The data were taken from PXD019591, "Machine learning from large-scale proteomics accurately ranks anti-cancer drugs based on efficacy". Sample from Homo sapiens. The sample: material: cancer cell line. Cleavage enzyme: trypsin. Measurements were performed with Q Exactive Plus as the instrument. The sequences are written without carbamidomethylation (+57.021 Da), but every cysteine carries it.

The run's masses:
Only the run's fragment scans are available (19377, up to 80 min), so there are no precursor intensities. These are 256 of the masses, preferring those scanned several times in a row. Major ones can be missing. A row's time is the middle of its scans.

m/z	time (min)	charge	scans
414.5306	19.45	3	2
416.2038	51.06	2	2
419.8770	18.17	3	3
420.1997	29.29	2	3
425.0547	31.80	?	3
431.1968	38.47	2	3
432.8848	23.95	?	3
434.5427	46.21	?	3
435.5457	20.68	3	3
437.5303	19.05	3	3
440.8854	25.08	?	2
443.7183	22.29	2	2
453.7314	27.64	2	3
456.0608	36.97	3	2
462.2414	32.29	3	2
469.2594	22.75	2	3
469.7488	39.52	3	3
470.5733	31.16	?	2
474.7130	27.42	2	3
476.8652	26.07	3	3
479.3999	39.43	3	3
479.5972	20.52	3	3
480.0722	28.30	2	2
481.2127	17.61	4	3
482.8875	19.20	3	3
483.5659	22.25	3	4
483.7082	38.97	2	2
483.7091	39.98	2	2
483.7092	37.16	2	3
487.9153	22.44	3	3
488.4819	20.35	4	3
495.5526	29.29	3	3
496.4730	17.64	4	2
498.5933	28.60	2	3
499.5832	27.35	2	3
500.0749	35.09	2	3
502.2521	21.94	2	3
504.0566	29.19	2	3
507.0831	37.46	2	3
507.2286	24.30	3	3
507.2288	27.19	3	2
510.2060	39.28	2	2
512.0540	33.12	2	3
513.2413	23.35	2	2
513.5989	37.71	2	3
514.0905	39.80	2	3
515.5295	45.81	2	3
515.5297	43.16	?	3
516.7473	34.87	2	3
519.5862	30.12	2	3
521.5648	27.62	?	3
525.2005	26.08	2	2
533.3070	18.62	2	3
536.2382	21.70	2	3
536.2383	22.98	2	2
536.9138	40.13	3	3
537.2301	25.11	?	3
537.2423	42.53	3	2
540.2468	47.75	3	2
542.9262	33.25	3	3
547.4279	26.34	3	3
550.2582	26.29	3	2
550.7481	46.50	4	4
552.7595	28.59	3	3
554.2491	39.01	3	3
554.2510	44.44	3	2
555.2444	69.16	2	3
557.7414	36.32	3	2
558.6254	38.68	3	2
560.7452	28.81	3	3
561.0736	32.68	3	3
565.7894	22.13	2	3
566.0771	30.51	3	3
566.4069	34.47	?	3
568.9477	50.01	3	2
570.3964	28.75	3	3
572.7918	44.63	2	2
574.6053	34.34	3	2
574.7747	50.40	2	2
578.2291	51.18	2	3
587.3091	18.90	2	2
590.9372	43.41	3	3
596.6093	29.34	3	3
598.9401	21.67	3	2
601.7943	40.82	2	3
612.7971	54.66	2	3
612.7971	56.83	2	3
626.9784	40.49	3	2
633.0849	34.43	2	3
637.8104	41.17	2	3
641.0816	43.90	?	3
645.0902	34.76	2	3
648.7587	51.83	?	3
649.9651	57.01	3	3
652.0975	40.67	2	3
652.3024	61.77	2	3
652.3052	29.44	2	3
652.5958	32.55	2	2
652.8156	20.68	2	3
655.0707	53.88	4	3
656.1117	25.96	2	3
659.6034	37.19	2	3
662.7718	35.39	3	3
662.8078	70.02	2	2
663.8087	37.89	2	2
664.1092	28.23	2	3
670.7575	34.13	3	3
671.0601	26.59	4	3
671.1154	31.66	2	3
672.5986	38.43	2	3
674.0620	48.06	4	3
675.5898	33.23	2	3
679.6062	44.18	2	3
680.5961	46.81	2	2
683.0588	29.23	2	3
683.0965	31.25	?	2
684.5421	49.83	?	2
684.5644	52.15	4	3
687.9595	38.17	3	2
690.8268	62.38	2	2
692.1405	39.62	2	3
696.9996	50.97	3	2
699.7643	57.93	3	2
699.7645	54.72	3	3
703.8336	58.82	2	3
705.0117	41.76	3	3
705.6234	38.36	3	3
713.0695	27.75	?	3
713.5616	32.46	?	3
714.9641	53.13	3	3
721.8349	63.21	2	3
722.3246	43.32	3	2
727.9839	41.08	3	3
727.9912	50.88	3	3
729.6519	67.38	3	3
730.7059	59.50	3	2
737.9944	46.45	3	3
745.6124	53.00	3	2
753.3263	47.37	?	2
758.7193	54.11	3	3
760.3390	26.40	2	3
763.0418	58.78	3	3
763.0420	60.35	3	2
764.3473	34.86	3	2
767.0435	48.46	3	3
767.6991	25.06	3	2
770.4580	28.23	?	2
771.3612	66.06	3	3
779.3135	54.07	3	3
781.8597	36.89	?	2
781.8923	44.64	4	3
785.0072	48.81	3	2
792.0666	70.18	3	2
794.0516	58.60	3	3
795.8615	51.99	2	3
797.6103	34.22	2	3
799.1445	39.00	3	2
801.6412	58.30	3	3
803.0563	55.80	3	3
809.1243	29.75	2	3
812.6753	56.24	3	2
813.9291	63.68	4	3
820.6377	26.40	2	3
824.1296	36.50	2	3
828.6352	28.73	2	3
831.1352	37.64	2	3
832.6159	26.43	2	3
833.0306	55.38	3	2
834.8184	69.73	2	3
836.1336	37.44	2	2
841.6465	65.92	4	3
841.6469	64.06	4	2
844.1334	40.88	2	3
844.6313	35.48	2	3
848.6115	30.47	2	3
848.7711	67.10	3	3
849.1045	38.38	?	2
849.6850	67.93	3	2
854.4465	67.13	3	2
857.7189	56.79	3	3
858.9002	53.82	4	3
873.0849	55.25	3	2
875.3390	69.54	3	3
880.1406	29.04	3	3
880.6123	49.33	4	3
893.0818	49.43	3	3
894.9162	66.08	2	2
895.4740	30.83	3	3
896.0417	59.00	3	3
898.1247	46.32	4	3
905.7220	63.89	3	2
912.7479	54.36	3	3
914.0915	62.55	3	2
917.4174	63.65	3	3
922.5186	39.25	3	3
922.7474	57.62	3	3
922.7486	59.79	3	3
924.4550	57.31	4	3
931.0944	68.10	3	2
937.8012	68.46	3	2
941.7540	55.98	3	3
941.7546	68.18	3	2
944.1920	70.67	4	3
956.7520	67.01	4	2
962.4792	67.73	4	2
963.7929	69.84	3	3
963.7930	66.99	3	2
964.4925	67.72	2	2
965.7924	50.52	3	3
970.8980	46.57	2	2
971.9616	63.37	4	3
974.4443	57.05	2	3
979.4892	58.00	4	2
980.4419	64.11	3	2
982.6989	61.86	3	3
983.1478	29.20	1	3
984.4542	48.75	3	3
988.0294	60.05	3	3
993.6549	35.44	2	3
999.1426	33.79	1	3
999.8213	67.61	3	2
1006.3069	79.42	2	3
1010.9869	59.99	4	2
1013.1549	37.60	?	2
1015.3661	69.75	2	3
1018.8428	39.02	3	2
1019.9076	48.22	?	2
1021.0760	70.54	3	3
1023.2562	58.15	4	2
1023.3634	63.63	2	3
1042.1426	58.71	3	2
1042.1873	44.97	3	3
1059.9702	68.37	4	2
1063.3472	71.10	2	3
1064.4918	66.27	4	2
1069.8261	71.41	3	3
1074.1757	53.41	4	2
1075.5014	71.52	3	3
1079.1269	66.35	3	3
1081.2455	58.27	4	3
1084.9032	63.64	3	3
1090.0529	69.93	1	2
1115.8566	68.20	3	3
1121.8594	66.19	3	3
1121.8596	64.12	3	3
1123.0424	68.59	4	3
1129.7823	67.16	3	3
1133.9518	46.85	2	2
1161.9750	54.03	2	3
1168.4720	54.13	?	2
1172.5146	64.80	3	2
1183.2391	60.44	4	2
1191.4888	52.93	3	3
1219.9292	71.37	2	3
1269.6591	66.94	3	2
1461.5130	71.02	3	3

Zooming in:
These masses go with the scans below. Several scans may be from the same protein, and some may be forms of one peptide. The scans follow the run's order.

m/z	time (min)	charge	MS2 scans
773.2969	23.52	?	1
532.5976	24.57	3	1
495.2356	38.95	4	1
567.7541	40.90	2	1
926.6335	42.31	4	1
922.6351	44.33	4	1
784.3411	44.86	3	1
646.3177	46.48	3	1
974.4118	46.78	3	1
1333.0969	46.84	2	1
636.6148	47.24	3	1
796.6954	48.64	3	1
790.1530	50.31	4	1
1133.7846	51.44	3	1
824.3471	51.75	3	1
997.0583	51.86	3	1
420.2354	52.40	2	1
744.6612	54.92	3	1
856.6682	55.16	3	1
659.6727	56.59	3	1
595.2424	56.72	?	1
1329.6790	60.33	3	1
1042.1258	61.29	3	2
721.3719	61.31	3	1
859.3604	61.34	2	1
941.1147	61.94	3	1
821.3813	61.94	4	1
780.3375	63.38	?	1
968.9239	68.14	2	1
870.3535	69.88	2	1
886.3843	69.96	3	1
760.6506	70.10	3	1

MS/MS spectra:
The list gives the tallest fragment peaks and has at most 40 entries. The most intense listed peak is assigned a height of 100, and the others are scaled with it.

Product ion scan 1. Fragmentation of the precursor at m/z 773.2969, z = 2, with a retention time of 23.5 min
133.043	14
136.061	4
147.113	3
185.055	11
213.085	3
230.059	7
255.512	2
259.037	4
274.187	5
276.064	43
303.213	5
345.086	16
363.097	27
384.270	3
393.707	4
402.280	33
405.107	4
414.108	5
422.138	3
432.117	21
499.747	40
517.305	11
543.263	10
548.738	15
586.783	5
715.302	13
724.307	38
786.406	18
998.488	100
What each peak is: y1+ at 147.113, y2+ at 303.213, y3+ at 402.280, y4+ at 517.305, y9++ at 548.738, b2+ at 276.064, b3+ at 363.097, y3-H2O+ at 384.270, y7-H3PO4+ at 786.406, y7-H3PO4++ at 393.707, y9-H3PO4+ at 998.488, y9-H3PO4++ at 499.747, y10-H3PO4++ at 543.263, y11-H3PO4++ at 586.783, b3-H2O+ at 345.086, b4-H2O+ at 432.117, a1+ at 133.043, p-H3PO4++ at 724.307, internal-PD at 213.085
ID: CDSSPDS[+79.9663]AEDVRK (firm, 99%)

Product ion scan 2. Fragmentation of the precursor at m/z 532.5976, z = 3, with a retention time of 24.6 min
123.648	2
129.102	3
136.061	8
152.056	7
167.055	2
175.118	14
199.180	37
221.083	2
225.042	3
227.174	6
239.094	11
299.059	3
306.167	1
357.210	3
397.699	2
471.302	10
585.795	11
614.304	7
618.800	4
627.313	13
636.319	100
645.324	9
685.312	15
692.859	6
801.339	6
What each peak is: y1+ at 175.118, y4+ at 471.302, y6++ at 397.699, y11++ at 685.312, b2+ at 227.174, y10-H3PO4++ at 585.795, y11-H3PO4++ at 636.319, y12-H3PO4++ at 692.859, a2+ at 199.180
ID: LITSEEERS[+79.9663]PAKR (good, 85%); or LITS[+79.9663]EEERSPAKR (speculative, 10%)

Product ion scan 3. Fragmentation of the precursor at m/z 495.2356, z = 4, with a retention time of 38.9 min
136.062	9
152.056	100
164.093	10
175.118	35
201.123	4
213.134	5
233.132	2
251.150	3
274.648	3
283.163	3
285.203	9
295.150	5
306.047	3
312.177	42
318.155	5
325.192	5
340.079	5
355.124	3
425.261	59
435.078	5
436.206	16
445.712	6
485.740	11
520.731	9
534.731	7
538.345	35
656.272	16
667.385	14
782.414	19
What each peak is: y1+ at 175.118, y2+ at 312.177, y3+ at 425.261, y3++ at 213.134, y4+ at 538.345, y5+ at 667.385, y6+ at 782.414, b2+ at 285.203, b8++ at 534.731, b10++ at 656.272, y2-NH3+ at 295.150, y5-H2O++ at 325.192, b7-H3PO4++ at 436.206, b8-H3PO4++ at 485.740, internal-IH at 251.150
ID: RKS[+79.9663]QMEEVQDELIHR (firm, 99%)

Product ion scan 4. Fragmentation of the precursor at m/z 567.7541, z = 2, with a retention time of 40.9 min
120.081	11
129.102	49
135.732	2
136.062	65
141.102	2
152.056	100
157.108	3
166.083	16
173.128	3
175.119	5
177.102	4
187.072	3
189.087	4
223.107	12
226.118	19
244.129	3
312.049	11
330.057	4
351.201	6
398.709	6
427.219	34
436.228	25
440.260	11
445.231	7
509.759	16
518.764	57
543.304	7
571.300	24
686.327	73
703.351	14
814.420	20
What each peak is: y1+ at 166.083, y2+ at 223.107, y3+ at 351.201, b4-H3PO4+ at 440.260, b5-H3PO4+ at 571.300, b6-H3PO4+ at 686.327, b7-H3PO4+ at 814.420, b8-H3PO4++ at 436.228, p-H3PO4++ at 518.764, internal-DK at 244.129, imm(F) at 120.081
ID: RTLS[+79.9663]MDKGF (tentative, 60%); or RT[+79.9663]LSMDKGF (speculative, 35%)

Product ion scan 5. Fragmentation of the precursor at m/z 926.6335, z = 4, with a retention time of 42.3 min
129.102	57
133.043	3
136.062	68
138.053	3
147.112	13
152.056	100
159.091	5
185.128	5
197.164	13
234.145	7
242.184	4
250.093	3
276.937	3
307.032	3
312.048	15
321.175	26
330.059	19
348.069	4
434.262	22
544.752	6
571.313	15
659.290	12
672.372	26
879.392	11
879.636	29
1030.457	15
What each peak is: y1+ at 147.112, y2+ at 234.145, y3+ at 321.175, y4+ at 434.262, y5+ at 571.313, y6+ at 672.372, y9++ at 544.752, y12++ at 659.290, b2+ at 242.184, b18++ at 1030.457, y1-H2O+ at 129.102, imm(C(cam)) at 133.043, imm(W) at 159.091
ID: KIALESEGRPEEQM[+15.9949]ESDNCS[+79.9663]GGDDDWTHLSSK (tentative, 40%); or KIALESEGRPEEQM[+15.9949]ES[+79.9663]DNCSGGDDDWTHLSSK (speculative, 25%); or KIALES[+79.9663]EGRPEEQM[+15.9949]ESDNCSGGDDDWTHLSSK (speculative, 25%)

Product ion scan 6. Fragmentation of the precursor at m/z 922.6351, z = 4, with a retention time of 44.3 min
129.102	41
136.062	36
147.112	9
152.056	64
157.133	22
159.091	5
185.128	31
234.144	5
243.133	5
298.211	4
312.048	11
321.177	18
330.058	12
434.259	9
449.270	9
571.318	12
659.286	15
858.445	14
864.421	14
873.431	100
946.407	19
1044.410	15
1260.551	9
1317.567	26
What each peak is: y1+ at 147.112, y2+ at 234.144, y3+ at 321.177, y4+ at 434.259, y5+ at 571.318, y7+ at 858.445, y11+ at 1260.551, y12+ at 1317.567, y12++ at 659.286, b15++ at 864.421, y1-H2O+ at 129.102, internal-IAL at 298.211, imm(W) at 159.091
ID: KIALESEGRPEEQMESDNCS[+79.9663]GGDDDWTHLSSK (tentative, 50%); or KIALESEGRPEEQMES[+79.9663]DNCSGGDDDWTHLSSK (speculative, 30%); or KIALES[+79.9663]EGRPEEQMESDNCSGGDDDWTHLSSK (speculative, 10%)

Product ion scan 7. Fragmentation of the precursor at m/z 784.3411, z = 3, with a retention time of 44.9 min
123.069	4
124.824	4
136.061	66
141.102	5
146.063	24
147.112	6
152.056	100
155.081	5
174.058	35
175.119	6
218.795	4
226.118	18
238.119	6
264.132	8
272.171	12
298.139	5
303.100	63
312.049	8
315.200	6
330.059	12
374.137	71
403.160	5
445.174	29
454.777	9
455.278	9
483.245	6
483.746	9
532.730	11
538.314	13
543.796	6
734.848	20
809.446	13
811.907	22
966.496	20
What each peak is: y1+ at 147.112, y3+ at 315.200, b1+ at 174.058, b2+ at 303.100, b3+ at 374.137, b4+ at 445.174, y16-H3PO4++ at 811.907, a1+ at 146.063, internal-GP at 155.081, internal-GPA at 226.118, internal-PAE at 298.139
ID: [+42.0106]-MEAAADGPAETQSPVEKDS[+79.9663]PAK (tentative, 60%); or [+42.0106]-MEAAADGPAETQS[+79.9663]PVEKDSPAK (speculative, 25%); or something unlisted (speculative, 15%)

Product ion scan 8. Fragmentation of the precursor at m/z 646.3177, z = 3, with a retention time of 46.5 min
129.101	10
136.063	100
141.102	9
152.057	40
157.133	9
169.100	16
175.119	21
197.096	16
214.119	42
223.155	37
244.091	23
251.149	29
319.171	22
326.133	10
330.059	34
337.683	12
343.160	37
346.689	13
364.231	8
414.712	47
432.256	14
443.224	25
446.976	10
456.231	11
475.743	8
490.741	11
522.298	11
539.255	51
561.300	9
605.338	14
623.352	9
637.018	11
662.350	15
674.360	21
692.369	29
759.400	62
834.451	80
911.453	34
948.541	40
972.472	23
What each peak is: y1+ at 175.119, y3+ at 319.171, y4+ at 432.256, y5+ at 561.300, y6+ at 662.350, y7+ at 759.400, b2+ at 251.149, b3+ at 364.231, b5+ at 522.298, b6+ at 623.352, y8-H2O++ at 414.712, b6-H2O+ at 605.338, b7-H3PO4+ at 692.369, b7-H3PO4++ at 346.689, b8-H2O++ at 443.224, b9-H2O+ at 972.472, a2+ at 223.155
ID: HIISATS[+79.9663]LSTSPTELGSR (tentative, 40%); or HIISATSLSTS[+79.9663]PTELGSR (speculative, 35%); or HIISATSLS[+79.9663]TSPTELGSR (speculative, 15%)

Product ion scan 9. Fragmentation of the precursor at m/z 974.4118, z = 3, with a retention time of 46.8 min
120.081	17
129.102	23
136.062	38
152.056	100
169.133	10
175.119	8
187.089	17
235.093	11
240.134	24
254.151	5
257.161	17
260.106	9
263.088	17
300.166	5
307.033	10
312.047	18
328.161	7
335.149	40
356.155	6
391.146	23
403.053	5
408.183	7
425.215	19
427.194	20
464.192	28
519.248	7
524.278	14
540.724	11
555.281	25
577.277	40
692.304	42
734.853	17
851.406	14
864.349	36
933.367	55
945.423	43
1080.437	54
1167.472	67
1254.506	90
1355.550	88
What each peak is: y1+ at 175.119, y2+ at 335.149, y3+ at 464.192, y4+ at 577.277, y5+ at 692.304, y7+ at 864.349, b2+ at 263.088, b3+ at 391.146, b9+ at 945.423, b15++ at 734.853, y8-H3PO4+ at 933.367, y9-H3PO4+ at 1080.437, y9-H3PO4++ at 540.724, y10-H3PO4+ at 1167.472, y11-H3PO4+ at 1254.506, y12-H3PO4+ at 1355.550, a2+ at 235.093, internal-PVG at 254.151, internal-QK at 257.161, internal-MQ at 260.106, internal-VGGN at 328.161, internal-PGSN at 356.155, internal-PVGGN at 425.215, internal-PGSNA at 427.194, imm(F) at 120.081
ID: MMQKPGSNAPVGGNVTSSFS[+79.9663]GDDLECR (firm, 99%)

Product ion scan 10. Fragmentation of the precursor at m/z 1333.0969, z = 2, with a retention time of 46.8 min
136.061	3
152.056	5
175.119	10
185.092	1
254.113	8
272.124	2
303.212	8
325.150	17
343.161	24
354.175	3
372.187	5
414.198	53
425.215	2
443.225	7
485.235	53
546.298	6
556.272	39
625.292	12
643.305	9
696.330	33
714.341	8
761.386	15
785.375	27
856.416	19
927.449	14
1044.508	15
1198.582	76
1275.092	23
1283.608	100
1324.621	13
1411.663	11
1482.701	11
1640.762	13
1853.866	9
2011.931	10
What each peak is: y1+ at 175.119, y2+ at 303.212, y5+ at 546.298, y8+ at 761.386, y11+ at 1044.508, y13+ at 1198.582, b2+ at 185.092, b3+ at 272.124, b4+ at 343.161, b5+ at 414.198, b6+ at 485.235, b7+ at 556.272, b8+ at 643.305, b9+ at 714.341, b10+ at 785.375, b11+ at 856.416, b12+ at 927.449, y15-H3PO4+ at 1324.621, y16-H3PO4+ at 1411.663, y17-H3PO4+ at 1482.701, y19-H3PO4+ at 1640.762, y22-H3PO4+ at 1853.866, y24-H3PO4+ at 2011.931, b3-H2O+ at 254.113, b4-H2O+ at 325.150, b8-H2O+ at 625.292, b9-H2O+ at 696.330, internal-GGEK at 372.187
ID: [+42.0106]-AASAAAASAAAASAASGS[+79.9663]PGPGEGSAGGEKR (good, 95%)

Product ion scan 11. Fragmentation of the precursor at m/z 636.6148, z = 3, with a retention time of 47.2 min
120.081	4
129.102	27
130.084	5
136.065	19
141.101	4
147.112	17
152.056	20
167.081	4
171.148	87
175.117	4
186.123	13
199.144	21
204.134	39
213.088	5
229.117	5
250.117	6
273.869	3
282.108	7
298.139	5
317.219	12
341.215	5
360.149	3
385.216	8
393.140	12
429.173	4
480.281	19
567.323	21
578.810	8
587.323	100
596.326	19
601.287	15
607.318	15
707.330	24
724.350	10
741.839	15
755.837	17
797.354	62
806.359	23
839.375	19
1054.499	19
What each peak is: y1+ at 147.112, y2+ at 204.134, y3+ at 317.219, y4+ at 480.281, y6+ at 724.350, y7+ at 839.375, y9+ at 1054.499, y10++ at 601.287, y12++ at 707.330, b2+ at 199.144, y1-H2O+ at 129.102, y2-H2O+ at 186.123, y13-H3PO4++ at 741.839, y14-H3PO4++ at 806.359, a2+ at 171.148, internal-PD at 213.088, internal-VE at 229.117, imm(F) at 120.081
ID: VVES[+79.9663]PDFSKDEDYLGK (firm, 99%)

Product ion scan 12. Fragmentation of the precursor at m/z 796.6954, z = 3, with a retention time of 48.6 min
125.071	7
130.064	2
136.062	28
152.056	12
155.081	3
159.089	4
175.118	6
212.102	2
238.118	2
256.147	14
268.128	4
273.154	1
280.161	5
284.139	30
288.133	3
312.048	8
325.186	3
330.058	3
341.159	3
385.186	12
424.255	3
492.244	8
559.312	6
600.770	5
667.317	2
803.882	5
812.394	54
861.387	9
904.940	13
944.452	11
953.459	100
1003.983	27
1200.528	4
What each peak is: y1+ at 175.118, y4+ at 559.312, y4++ at 280.161, y17++ at 861.387, b2+ at 284.139, b3+ at 385.186, b6+ at 667.317, y10-H3PO4++ at 492.244, y12-H3PO4+ at 1200.528, y12-H3PO4++ at 600.770, y17-H3PO4++ at 812.394, y19-H3PO4++ at 904.940, y20-H3PO4++ at 953.459, y21-H3PO4++ at 1003.983, a2+ at 256.147, internal-PG at 155.081, internal-PGG at 212.102, internal-WT at 288.133, internal-PGGL at 325.186, internal-PGGLV at 424.255, imm(W) at 159.089
ID: PWTPGQPGGLVGCPGSGGS[+79.9663]PMRR (fair, 80%); or PWTPGQPGGLVGCPGS[+79.9663]GGSPMRR (speculative, 10%)

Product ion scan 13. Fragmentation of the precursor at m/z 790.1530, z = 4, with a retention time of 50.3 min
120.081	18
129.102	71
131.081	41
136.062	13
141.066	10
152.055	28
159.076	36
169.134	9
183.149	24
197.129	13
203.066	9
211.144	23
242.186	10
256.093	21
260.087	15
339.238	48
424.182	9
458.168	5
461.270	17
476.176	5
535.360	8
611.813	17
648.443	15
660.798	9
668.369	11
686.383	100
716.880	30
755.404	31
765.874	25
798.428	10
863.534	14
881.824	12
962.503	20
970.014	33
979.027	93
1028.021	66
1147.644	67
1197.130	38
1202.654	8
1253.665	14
What each peak is: y4+ at 461.270, y7+ at 686.383, y12++ at 660.798, y14++ at 765.874, y19++ at 1028.021, y22++ at 1197.130, y22+++ at 798.428, y23++ at 1253.665, b2+ at 159.076, y1-H2O+ at 129.102, y2-H2O+ at 242.186, y7-H2O+ at 668.369, y8-H3PO4+ at 755.404, y12-H3PO4++ at 611.813, y14-H3PO4++ at 716.880, b2-H2O+ at 141.066, b3-H2O+ at 256.093, b19-H2O++ at 979.027, a2+ at 131.081, internal-PV-CO at 169.134, internal-LP-CO at 183.149, internal-PV at 197.129, internal-SD at 203.066, internal-LP at 211.144, internal-SDG at 260.087, internal-PLK at 339.238, internal-PLKPV at 535.360, internal-PLKPVI at 648.443, imm(F) at 120.081
ID: ASDGSFSLPLKPVISQPIHDSKS[+79.9663]PGASNLK (good, 85%); or something unlisted (speculative, 15%)

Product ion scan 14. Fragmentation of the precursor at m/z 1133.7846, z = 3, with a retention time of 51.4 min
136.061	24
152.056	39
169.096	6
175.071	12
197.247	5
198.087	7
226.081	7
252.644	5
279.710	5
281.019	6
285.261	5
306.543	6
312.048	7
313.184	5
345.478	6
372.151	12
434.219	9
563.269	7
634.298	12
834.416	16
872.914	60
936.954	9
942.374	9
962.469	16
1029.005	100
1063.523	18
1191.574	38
What each peak is: y3+ at 434.219, y4+ at 563.269, y5+ at 634.298, y7+ at 834.416, y8+ at 962.469, y9+ at 1063.523, y11+ at 1191.574, y17++ at 872.914, y18++ at 936.954, y20++ at 1029.005, b2+ at 175.071, b4-H3PO4+ at 372.151, internal-PSK at 313.184
ID: SSS[+79.9663]QPSS[+79.9663]CCSDPSKPGGNVEGATQSLAEQMR (speculative, 15%); or SSS[+79.9663]QPS[+79.9663]SCCSDPSKPGGNVEGATQSLAEQMR (speculative, 15%); or SSS[+79.9663]QPSSCCS[+79.9663]DPSKPGGNVEGATQSLAEQMR (speculative, 10%); or SSSQPSS[+79.9663]CCS[+79.9663]DPSKPGGNVEGATQSLAEQMR (speculative, 5%); or something unlisted (tentative, 55%)

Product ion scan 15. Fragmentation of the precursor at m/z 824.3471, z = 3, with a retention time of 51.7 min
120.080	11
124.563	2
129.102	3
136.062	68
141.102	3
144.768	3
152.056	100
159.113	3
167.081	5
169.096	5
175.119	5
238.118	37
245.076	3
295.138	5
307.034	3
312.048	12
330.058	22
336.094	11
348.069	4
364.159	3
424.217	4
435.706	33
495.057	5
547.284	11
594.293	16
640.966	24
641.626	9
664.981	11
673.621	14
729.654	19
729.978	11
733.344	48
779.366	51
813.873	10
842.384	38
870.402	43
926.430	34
What each peak is: y1+ at 175.119, y5+ at 547.284, y7+ at 733.344, y8+ at 870.402, y8++ at 435.706, y11++ at 594.293, y15++ at 779.366, y16-H3PO4++ at 813.873, y17-H3PO4++ at 842.384, y19-H3PO4++ at 926.430, b2-H3PO4+ at 169.096, b5-H3PO4+ at 424.217, internal-S[+79.9663]PA at 336.094, imm(F) at 120.080
ID: VS[+79.9663]PASPAGS[+79.9663]PSADFAVHGESLGDR (tentative, 60%); or VSPAS[+79.9663]PAGS[+79.9663]PSADFAVHGESLGDR (speculative, 25%)

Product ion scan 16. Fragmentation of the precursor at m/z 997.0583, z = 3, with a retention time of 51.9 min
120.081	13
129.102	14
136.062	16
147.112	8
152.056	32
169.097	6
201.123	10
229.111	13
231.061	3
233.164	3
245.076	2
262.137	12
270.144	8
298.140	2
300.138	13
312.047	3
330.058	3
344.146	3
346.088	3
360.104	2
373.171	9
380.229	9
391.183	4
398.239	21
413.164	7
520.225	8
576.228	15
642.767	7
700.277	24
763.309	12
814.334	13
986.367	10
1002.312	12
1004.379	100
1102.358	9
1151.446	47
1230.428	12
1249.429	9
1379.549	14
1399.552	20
What each peak is: y1+ at 147.112, y2+ at 262.137, y3+ at 391.183, y4+ at 520.225, y6+ at 763.309, y9+ at 1102.358, y10+ at 1249.429, b4+ at 398.239, b12++ at 642.767, b13+ at 1399.552, b13++ at 700.277, b15++ at 814.334, y1-H2O+ at 129.102, y3-H2O+ at 373.171, y9-H3PO4+ at 1004.379, y10-H3PO4+ at 1151.446, y10-H3PO4++ at 576.228, y12-H3PO4+ at 1379.549, b4-H2O+ at 380.229, internal-PA at 169.097, internal-DD at 231.061, internal-ED at 245.076, internal-PAT at 270.144, internal-PAE at 298.140, internal-DDI at 344.146, internal-DDD at 346.088, internal-EDD at 360.104, internal-PAED at 413.164, imm(F) at 120.081
ID: KPATPAEDDEDDDIDLFGS[+79.9663]DNEEEDK (good, 90%)

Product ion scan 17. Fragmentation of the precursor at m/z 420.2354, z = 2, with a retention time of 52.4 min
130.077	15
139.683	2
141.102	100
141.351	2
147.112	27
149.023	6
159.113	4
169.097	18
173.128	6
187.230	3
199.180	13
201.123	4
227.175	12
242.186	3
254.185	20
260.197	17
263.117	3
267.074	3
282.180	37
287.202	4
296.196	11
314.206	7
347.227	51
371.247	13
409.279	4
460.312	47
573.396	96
What each peak is: y1+ at 147.112, y2+ at 260.197, y3+ at 347.227, y4+ at 460.312, y5+ at 573.396, y5++ at 287.202, b2+ at 267.074, y2-H2O+ at 242.186, b2-H3PO4+ at 169.097, b3-H3PO4+ at 282.180, p-H3PO4++ at 371.247, internal-IS-CO at 173.128, internal-LI-CO at 199.180, internal-IS at 201.123, internal-LI at 227.175, internal-LIS-H2O at 296.196, internal-LIS at 314.206
ID: S[+79.9663]VLISLK (fair, 80%); or S[+79.9663]VIISIK (speculative, 15%)

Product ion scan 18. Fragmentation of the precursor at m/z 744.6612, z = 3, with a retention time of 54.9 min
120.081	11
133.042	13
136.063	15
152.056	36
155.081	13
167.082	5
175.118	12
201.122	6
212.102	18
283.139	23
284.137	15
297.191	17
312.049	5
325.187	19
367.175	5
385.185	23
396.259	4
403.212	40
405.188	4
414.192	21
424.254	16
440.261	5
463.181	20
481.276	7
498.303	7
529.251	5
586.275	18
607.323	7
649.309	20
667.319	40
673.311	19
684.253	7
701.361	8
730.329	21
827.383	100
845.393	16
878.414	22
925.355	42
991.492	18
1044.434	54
What each peak is: y1+ at 175.118, y3+ at 403.212, y6+ at 684.253, y9+ at 925.355, y9++ at 463.181, b2+ at 284.137, b3+ at 385.185, b6+ at 667.319, b9+ at 878.414, b10+ at 991.492, y5-H3PO4+ at 529.251, y6-H3PO4+ at 586.275, y7-H3PO4+ at 673.311, y8-H3PO4+ at 730.329, y9-H3PO4+ at 827.383, y9-H3PO4++ at 414.192, y11-H3PO4+ at 1044.434, b3-H2O+ at 367.175, b6-H2O+ at 649.309, internal-PG at 155.081, internal-PGG at 212.102, internal-PGQ at 283.139, internal-PGGL at 325.187, internal-PGGLV at 424.254, internal-PGGLVG at 481.276, imm(C(cam)) at 133.042
ID: PWTPGQPGGLVGCPGSGGS[+79.9663]PMR (firm, 99%)

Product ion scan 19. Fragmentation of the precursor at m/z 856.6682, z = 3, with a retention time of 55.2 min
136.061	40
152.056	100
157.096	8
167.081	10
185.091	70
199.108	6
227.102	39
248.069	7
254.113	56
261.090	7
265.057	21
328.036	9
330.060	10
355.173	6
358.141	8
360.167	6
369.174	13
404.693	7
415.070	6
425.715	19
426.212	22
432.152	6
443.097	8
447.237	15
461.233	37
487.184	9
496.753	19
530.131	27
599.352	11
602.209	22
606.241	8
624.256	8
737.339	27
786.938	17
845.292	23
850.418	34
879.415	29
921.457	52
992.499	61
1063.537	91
What each peak is: none
ID: none found

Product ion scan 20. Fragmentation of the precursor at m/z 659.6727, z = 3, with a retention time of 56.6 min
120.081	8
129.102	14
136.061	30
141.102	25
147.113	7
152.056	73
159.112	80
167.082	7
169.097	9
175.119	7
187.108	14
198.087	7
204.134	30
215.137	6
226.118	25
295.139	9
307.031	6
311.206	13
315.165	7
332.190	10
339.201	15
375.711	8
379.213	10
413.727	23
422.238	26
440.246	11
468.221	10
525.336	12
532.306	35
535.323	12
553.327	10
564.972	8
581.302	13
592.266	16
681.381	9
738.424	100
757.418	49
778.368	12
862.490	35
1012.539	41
What each peak is: y1+ at 147.113, y2+ at 204.134, y3+ at 332.190, y5+ at 532.306, y7+ at 757.418, y7++ at 379.213, b2+ at 187.108, y1-H2O+ at 129.102, y3-NH3+ at 315.165, y8-H3PO4++ at 413.727, y10-H3PO4+ at 1012.539, b2-H2O+ at 169.097, a2+ at 159.112, internal-PAG at 226.118, internal-PAGL at 339.201, internal-PAGLT at 440.246
ID: SVPAGLTLQSVS[+79.9663]PQSLQGK (good, 90%)

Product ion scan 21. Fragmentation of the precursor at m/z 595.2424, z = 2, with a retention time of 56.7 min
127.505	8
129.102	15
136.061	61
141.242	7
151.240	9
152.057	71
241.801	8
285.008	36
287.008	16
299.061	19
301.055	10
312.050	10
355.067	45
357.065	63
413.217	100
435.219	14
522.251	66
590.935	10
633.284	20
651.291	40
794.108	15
What each peak is: y5+ at 435.219, y6+ at 522.251, y7+ at 651.291, y1-H2O+ at 129.102, y7-H2O+ at 633.284
ID: [-17.0265]-QFS[+79.9663]LESGSSGK (good, 90%)

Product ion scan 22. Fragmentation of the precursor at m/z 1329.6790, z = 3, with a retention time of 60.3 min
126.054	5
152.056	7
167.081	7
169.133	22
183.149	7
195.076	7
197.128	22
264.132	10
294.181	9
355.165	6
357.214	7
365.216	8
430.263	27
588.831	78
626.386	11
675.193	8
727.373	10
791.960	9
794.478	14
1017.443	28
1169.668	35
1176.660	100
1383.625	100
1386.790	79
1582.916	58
What each peak is: y4+ at 430.263, y6+ at 626.386, y8+ at 794.478, y12+ at 1176.660, y12++ at 588.831, y14+ at 1386.790, y16+ at 1582.916, y16++ at 791.960, b9+ at 1017.443, b13+ at 1383.625, internal-PV-CO at 169.133, internal-PV at 197.128, internal-PVP at 294.181, internal-PAPV at 365.216
ID: MEYGPRPADTPPAPS[+79.9663]PPPTPAPVPVPLPPSTPAPVPVSK via the M+1 peak (speculative, 35%); or MEYGPRPADTPPAPSPPPT[+79.9663]PAPVPVPLPPSTPAPVPVSK via the M+1 peak (speculative, 25%); or something unlisted (tentative, 40%)

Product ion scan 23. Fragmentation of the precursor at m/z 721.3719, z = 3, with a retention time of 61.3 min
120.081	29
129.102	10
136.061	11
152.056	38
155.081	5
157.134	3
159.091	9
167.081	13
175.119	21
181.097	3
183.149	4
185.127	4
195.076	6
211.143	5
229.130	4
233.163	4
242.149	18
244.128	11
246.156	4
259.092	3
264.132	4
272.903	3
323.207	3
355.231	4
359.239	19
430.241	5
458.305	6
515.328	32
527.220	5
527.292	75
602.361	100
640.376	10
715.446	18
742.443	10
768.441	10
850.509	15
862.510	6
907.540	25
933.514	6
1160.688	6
What each peak is: y1+ at 175.119, y2+ at 246.156, y4+ at 430.241, y5+ at 527.292, y6+ at 640.376, y8+ at 850.509, y9+ at 907.540, b2+ at 242.149, b3+ at 355.231, y2-NH3+ at 229.130
ID: LQIGPPS[+79.9663]PGEAQGPLLPSPAR (good, 90%)

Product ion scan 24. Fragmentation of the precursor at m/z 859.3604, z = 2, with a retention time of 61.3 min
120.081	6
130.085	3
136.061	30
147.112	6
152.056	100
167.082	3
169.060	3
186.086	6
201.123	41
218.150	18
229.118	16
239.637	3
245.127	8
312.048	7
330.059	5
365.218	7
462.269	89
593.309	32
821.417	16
What each peak is: y1+ at 147.112, y2+ at 218.150, y3+ at 365.218, y4+ at 462.269, y5+ at 593.309, y7+ at 821.417, b2+ at 229.118, y1-NH3+ at 130.085, a2+ at 201.123, internal-GQ at 186.086, internal-PF at 245.127, imm(F) at 120.081
ID: DLGQS[+79.9663]NSDLDMPFAK (tentative, 60%); or DLGQSNS[+79.9663]DLDMPFAK (tentative, 40%)

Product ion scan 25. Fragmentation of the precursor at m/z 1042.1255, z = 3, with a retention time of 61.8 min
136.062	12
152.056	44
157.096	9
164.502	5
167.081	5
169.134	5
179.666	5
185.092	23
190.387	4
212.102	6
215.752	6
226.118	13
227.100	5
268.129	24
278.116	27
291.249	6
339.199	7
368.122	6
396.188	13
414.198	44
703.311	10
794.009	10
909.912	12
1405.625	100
What each peak is: y2+ at 278.116, y12+ at 1405.625, y12++ at 703.311, y16++ at 909.912, b3+ at 368.122, internal-PSTQ at 414.198
ID: SLS[+79.9663]PSPESSASPVPSTQPQLTEGSHFMCV (speculative, 30%); or S[+79.9663]LSPSPESSASPVPSTQPQLTEGSHFMCV (speculative, 10%); or SLSPS[+79.9663]PESSASPVPSTQPQLTEGSHFMCV (speculative, 5%); or SLSPSPESSAS[+79.9663]PVPSTQPQLTEGSHFMCV (speculative, 5%); or something unlisted (tentative, 50%)

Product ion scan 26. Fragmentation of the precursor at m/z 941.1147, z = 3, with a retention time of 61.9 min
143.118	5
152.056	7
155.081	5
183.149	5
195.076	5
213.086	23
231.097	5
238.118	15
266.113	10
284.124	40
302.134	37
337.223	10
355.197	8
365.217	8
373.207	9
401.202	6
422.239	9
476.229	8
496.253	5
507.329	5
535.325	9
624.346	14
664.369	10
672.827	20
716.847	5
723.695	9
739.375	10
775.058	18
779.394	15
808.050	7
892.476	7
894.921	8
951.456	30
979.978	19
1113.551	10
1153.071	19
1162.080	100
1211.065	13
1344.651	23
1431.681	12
What each peak is: y4+ at 496.253, y5+ at 624.346, y6+ at 739.375, y8+ at 951.456, y8++ at 476.229, y22++ at 1211.065, b2+ at 231.097, b3+ at 302.134, b4+ at 401.202, y12-H3PO4+ at 1344.651, y12-H3PO4++ at 672.827, y13-H3PO4+ at 1431.681, y16-H3PO4++ at 894.921, y18-H3PO4++ at 979.978, y21-H3PO4++ at 1113.551, y22-H3PO4++ at 1162.080, b2-H2O+ at 213.086, b3-H2O+ at 284.124, a4+ at 373.207, internal-PG at 155.081, internal-PGPL at 365.217, internal-PGPLG at 422.239, internal-PGPLGI at 535.325
ID: ETAVPGPLGIEDISPNLS[+79.9663]PDDKSFSR (good, 90%)

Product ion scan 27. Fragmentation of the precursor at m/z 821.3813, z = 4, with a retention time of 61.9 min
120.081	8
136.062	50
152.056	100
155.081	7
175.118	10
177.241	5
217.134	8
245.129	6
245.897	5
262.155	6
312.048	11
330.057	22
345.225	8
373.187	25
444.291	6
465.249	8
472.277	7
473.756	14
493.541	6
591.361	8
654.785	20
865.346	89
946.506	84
What each peak is: y1+ at 175.118, y3+ at 345.225, y4+ at 444.291, y5+ at 591.361, y9+ at 946.506, y9++ at 473.756, b7+ at 865.346, b11++ at 654.785, y9-NH3++ at 465.249, internal-GP at 155.081, internal-PF-CO at 217.134, internal-PF at 245.129, internal-PFQ at 373.187, imm(F) at 120.081
ID: RSDS[+79.9663]PEIPFQAAAGPSDGLDASSPGNSFVGLR (tentative, 50%); or RS[+79.9663]DSPEIPFQAAAGPSDGLDASSPGNSFVGLR (speculative, 10%); or something unlisted (tentative, 40%)

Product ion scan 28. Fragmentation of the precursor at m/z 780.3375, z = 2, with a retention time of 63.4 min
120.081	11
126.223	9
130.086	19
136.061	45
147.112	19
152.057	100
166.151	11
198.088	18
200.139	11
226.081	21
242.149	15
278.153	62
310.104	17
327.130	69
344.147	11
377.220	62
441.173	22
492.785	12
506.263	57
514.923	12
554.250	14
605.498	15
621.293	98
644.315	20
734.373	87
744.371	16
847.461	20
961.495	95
What each peak is: y1+ at 147.112, y2+ at 278.153, y3+ at 377.220, y4+ at 506.263, y5+ at 621.293, y6+ at 734.373, y7+ at 847.461, y8+ at 961.495, y1-NH3+ at 130.086, y11-H3PO4++ at 644.315, internal-DEV at 344.147
ID: SSS[+79.9663]QENLLDEVMK (good, 85%); or SS[+79.9663]SQENLLDEVMK (speculative, 5%); or S[+79.9663]SSQENLLDEVMK (speculative, 5%)

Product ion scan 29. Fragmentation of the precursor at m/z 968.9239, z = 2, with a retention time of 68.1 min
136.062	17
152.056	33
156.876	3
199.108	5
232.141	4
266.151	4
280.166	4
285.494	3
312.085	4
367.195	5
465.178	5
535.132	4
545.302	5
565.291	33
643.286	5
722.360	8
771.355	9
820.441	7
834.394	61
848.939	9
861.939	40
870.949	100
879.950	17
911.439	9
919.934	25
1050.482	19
What each peak is: y2+ at 232.141, y4+ at 565.291, y7+ at 834.394, b2+ at 199.108, b4+ at 465.178, y9-H3PO4+ at 1050.482, y13-H3PO4++ at 771.355, b3-H2O+ at 280.166, b4-H3PO4+ at 367.195, b6-H2O+ at 643.286, p-H3PO4++ at 919.934
ID: TPVS[+79.9663]PVKFS[+79.9663]PGDFWGR (good, 90%)

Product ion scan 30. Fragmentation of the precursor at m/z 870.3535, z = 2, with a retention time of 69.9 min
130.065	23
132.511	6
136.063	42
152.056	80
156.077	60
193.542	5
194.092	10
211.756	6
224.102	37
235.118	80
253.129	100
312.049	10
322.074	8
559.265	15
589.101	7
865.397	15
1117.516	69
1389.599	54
What each peak is: y1+ at 156.077, y2+ at 253.129, y8+ at 1117.516, y8++ at 559.265, b3+ at 322.074, y2-H2O+ at 235.118, b3-H3PO4+ at 224.102, b11-H3PO4+ at 1389.599, internal-PFRDWY at 865.397
ID: GPS[+79.9663]WDPFRDWYPH (good, 90%)

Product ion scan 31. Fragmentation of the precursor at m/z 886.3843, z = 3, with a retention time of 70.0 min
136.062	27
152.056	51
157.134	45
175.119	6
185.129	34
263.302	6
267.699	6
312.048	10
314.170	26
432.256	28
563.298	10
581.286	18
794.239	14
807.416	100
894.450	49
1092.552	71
What each peak is: y1+ at 175.119, y4+ at 432.256, y5+ at 563.298, y7+ at 807.416, y8+ at 894.450, y10+ at 1092.552, b2+ at 185.129, b3+ at 314.170, y11-H3PO4++ at 581.286, a2+ at 157.134
ID: ALEYSNGIFDCQS[+79.9663]PTSPFMGSLR (good, 85%); or something unlisted (speculative, 15%)

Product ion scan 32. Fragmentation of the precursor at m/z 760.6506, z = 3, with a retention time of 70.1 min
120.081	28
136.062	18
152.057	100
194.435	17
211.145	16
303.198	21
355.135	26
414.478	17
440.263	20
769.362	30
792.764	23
What each peak is: none
ID: no confident match

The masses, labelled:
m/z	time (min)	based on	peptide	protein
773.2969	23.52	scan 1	CDSSPDS[+79.9663]AEDVRK	AHSG of Bos taurus, a contaminant
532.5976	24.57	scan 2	LITSEEERS[+79.9663]PAKR (site uncertain)	TP53BP1
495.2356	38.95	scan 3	RKS[+79.9663]QMEEVQDELIHR	EPS8
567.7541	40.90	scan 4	RTLS[+79.9663]MDKGF (site uncertain)	PFKL (or a close relative)
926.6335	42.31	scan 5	KIALESEGRPEEQM[+15.9949]ESDNCS[+79.9663]GGDDDWTHLSSK (site uncertain)	SQSTM1
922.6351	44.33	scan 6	KIALESEGRPEEQMESDNCS[+79.9663]GGDDDWTHLSSK (site uncertain)	SQSTM1
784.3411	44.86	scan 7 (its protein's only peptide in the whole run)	[+42.0106]-MEAAADGPAETQSPVEKDS[+79.9663]PAK (site uncertain)	TGIF2LX (or a close relative) (rests on one peptide)
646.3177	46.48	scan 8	HIISATS[+79.9663]LSTSPTELGSR (site uncertain)	PRRC2B
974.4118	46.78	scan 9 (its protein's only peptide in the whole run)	MMQKPGSNAPVGGNVTSSFS[+79.9663]GDDLECR	CT45A1 (or a close relative) (rests on one peptide)
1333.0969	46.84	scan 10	[+42.0106]-AASAAAASAAAASAASGS[+79.9663]PGPGEGSAGGEKR	TRIM28
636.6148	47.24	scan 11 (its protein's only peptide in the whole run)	VVES[+79.9663]PDFSKDEDYLGK	SEC23IP (rests on one peptide)
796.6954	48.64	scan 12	PWTPGQPGGLVGCPGSGGS[+79.9663]PMRR (site uncertain)	IRS2
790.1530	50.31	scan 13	ASDGSFSLPLKPVISQPIHDSKS[+79.9663]PGASNLK	NFKB2
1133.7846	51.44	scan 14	SSS[+79.9663]QPSS[+79.9663]CCSDPSKPGGNVEGATQSLAEQMR (only a guess)	SQSTM1, if the peptide is right
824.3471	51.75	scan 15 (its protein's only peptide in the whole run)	VS[+79.9663]PASPAGS[+79.9663]PSADFAVHGESLGDR (site uncertain)	ENTR1 (rests on one peptide)
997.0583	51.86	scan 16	KPATPAEDDEDDDIDLFGS[+79.9663]DNEEEDK	EEF1D
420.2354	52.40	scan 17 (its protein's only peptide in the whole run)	S[+79.9663]VLISLK (I or L uncertain)	CLTA (or a close relative) (rests on one peptide)
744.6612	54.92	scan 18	PWTPGQPGGLVGCPGSGGS[+79.9663]PMR	IRS2
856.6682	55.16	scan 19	no label	-
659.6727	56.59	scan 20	SVPAGLTLQSVS[+79.9663]PQSLQGK	PLEKHA5
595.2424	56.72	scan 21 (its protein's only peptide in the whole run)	[-17.0265]-QFS[+79.9663]LESGSSGK	FGFR4 (rests on one peptide)
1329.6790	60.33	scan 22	MEYGPRPADTPPAPS[+79.9663]PPPTPAPVPVPLPPSTPAPVPVSK via the M+1 peak (only a guess)	EPS8, if the peptide is right
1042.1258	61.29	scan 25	SLS[+79.9663]PSPESSASPVPSTQPQLTEGSHFMCV (only a guess)	PLEKHA5, if the peptide is right
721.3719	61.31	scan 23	LQIGPPS[+79.9663]PGEAQGPLLPSPAR	NCKAP5L
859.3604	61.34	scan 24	DLGQS[+79.9663]NSDLDMPFAK (site uncertain)	PPFIBP1
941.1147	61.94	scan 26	ETAVPGPLGIEDISPNLS[+79.9663]PDDKSFSR	TP53BP1
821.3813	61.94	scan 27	RSDS[+79.9663]PEIPFQAAAGPSDGLDASSPGNSFVGLR (only a guess)	TP53BP1, if the peptide is right
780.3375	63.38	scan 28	SSS[+79.9663]QENLLDEVMK (site uncertain)	CCDC88A
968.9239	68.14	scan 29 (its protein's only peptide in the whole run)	TPVS[+79.9663]PVKFS[+79.9663]PGDFWGR	RPS6KB1 (rests on one peptide)
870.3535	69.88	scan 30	GPS[+79.9663]WDPFRDWYPH	HSPB1
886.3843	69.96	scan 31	ALEYSNGIFDCQS[+79.9663]PTSPFMGSLR	PPFIBP1
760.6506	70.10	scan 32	no label	-

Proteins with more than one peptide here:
- Scans 2 and 26: 2 peptides of TP53-binding protein 1 (TP53BP1, Q12888). These scans cover residues 1413-1438 and 1670-1682 of its 1972 residues. Scan 27 may belong here too.
- Scans 12 and 18: 2 peptides of Insulin receptor substrate 2 (IRS2, Q9Y4H2). These scans cover residues 1219-1241 of its 1338 residues.
- Scans 24 and 31: 2 peptides of Liprin-beta-1 (PPFIBP1, Q86W92). These scans cover residues 25-47 and 632-646 of its 1011 residues.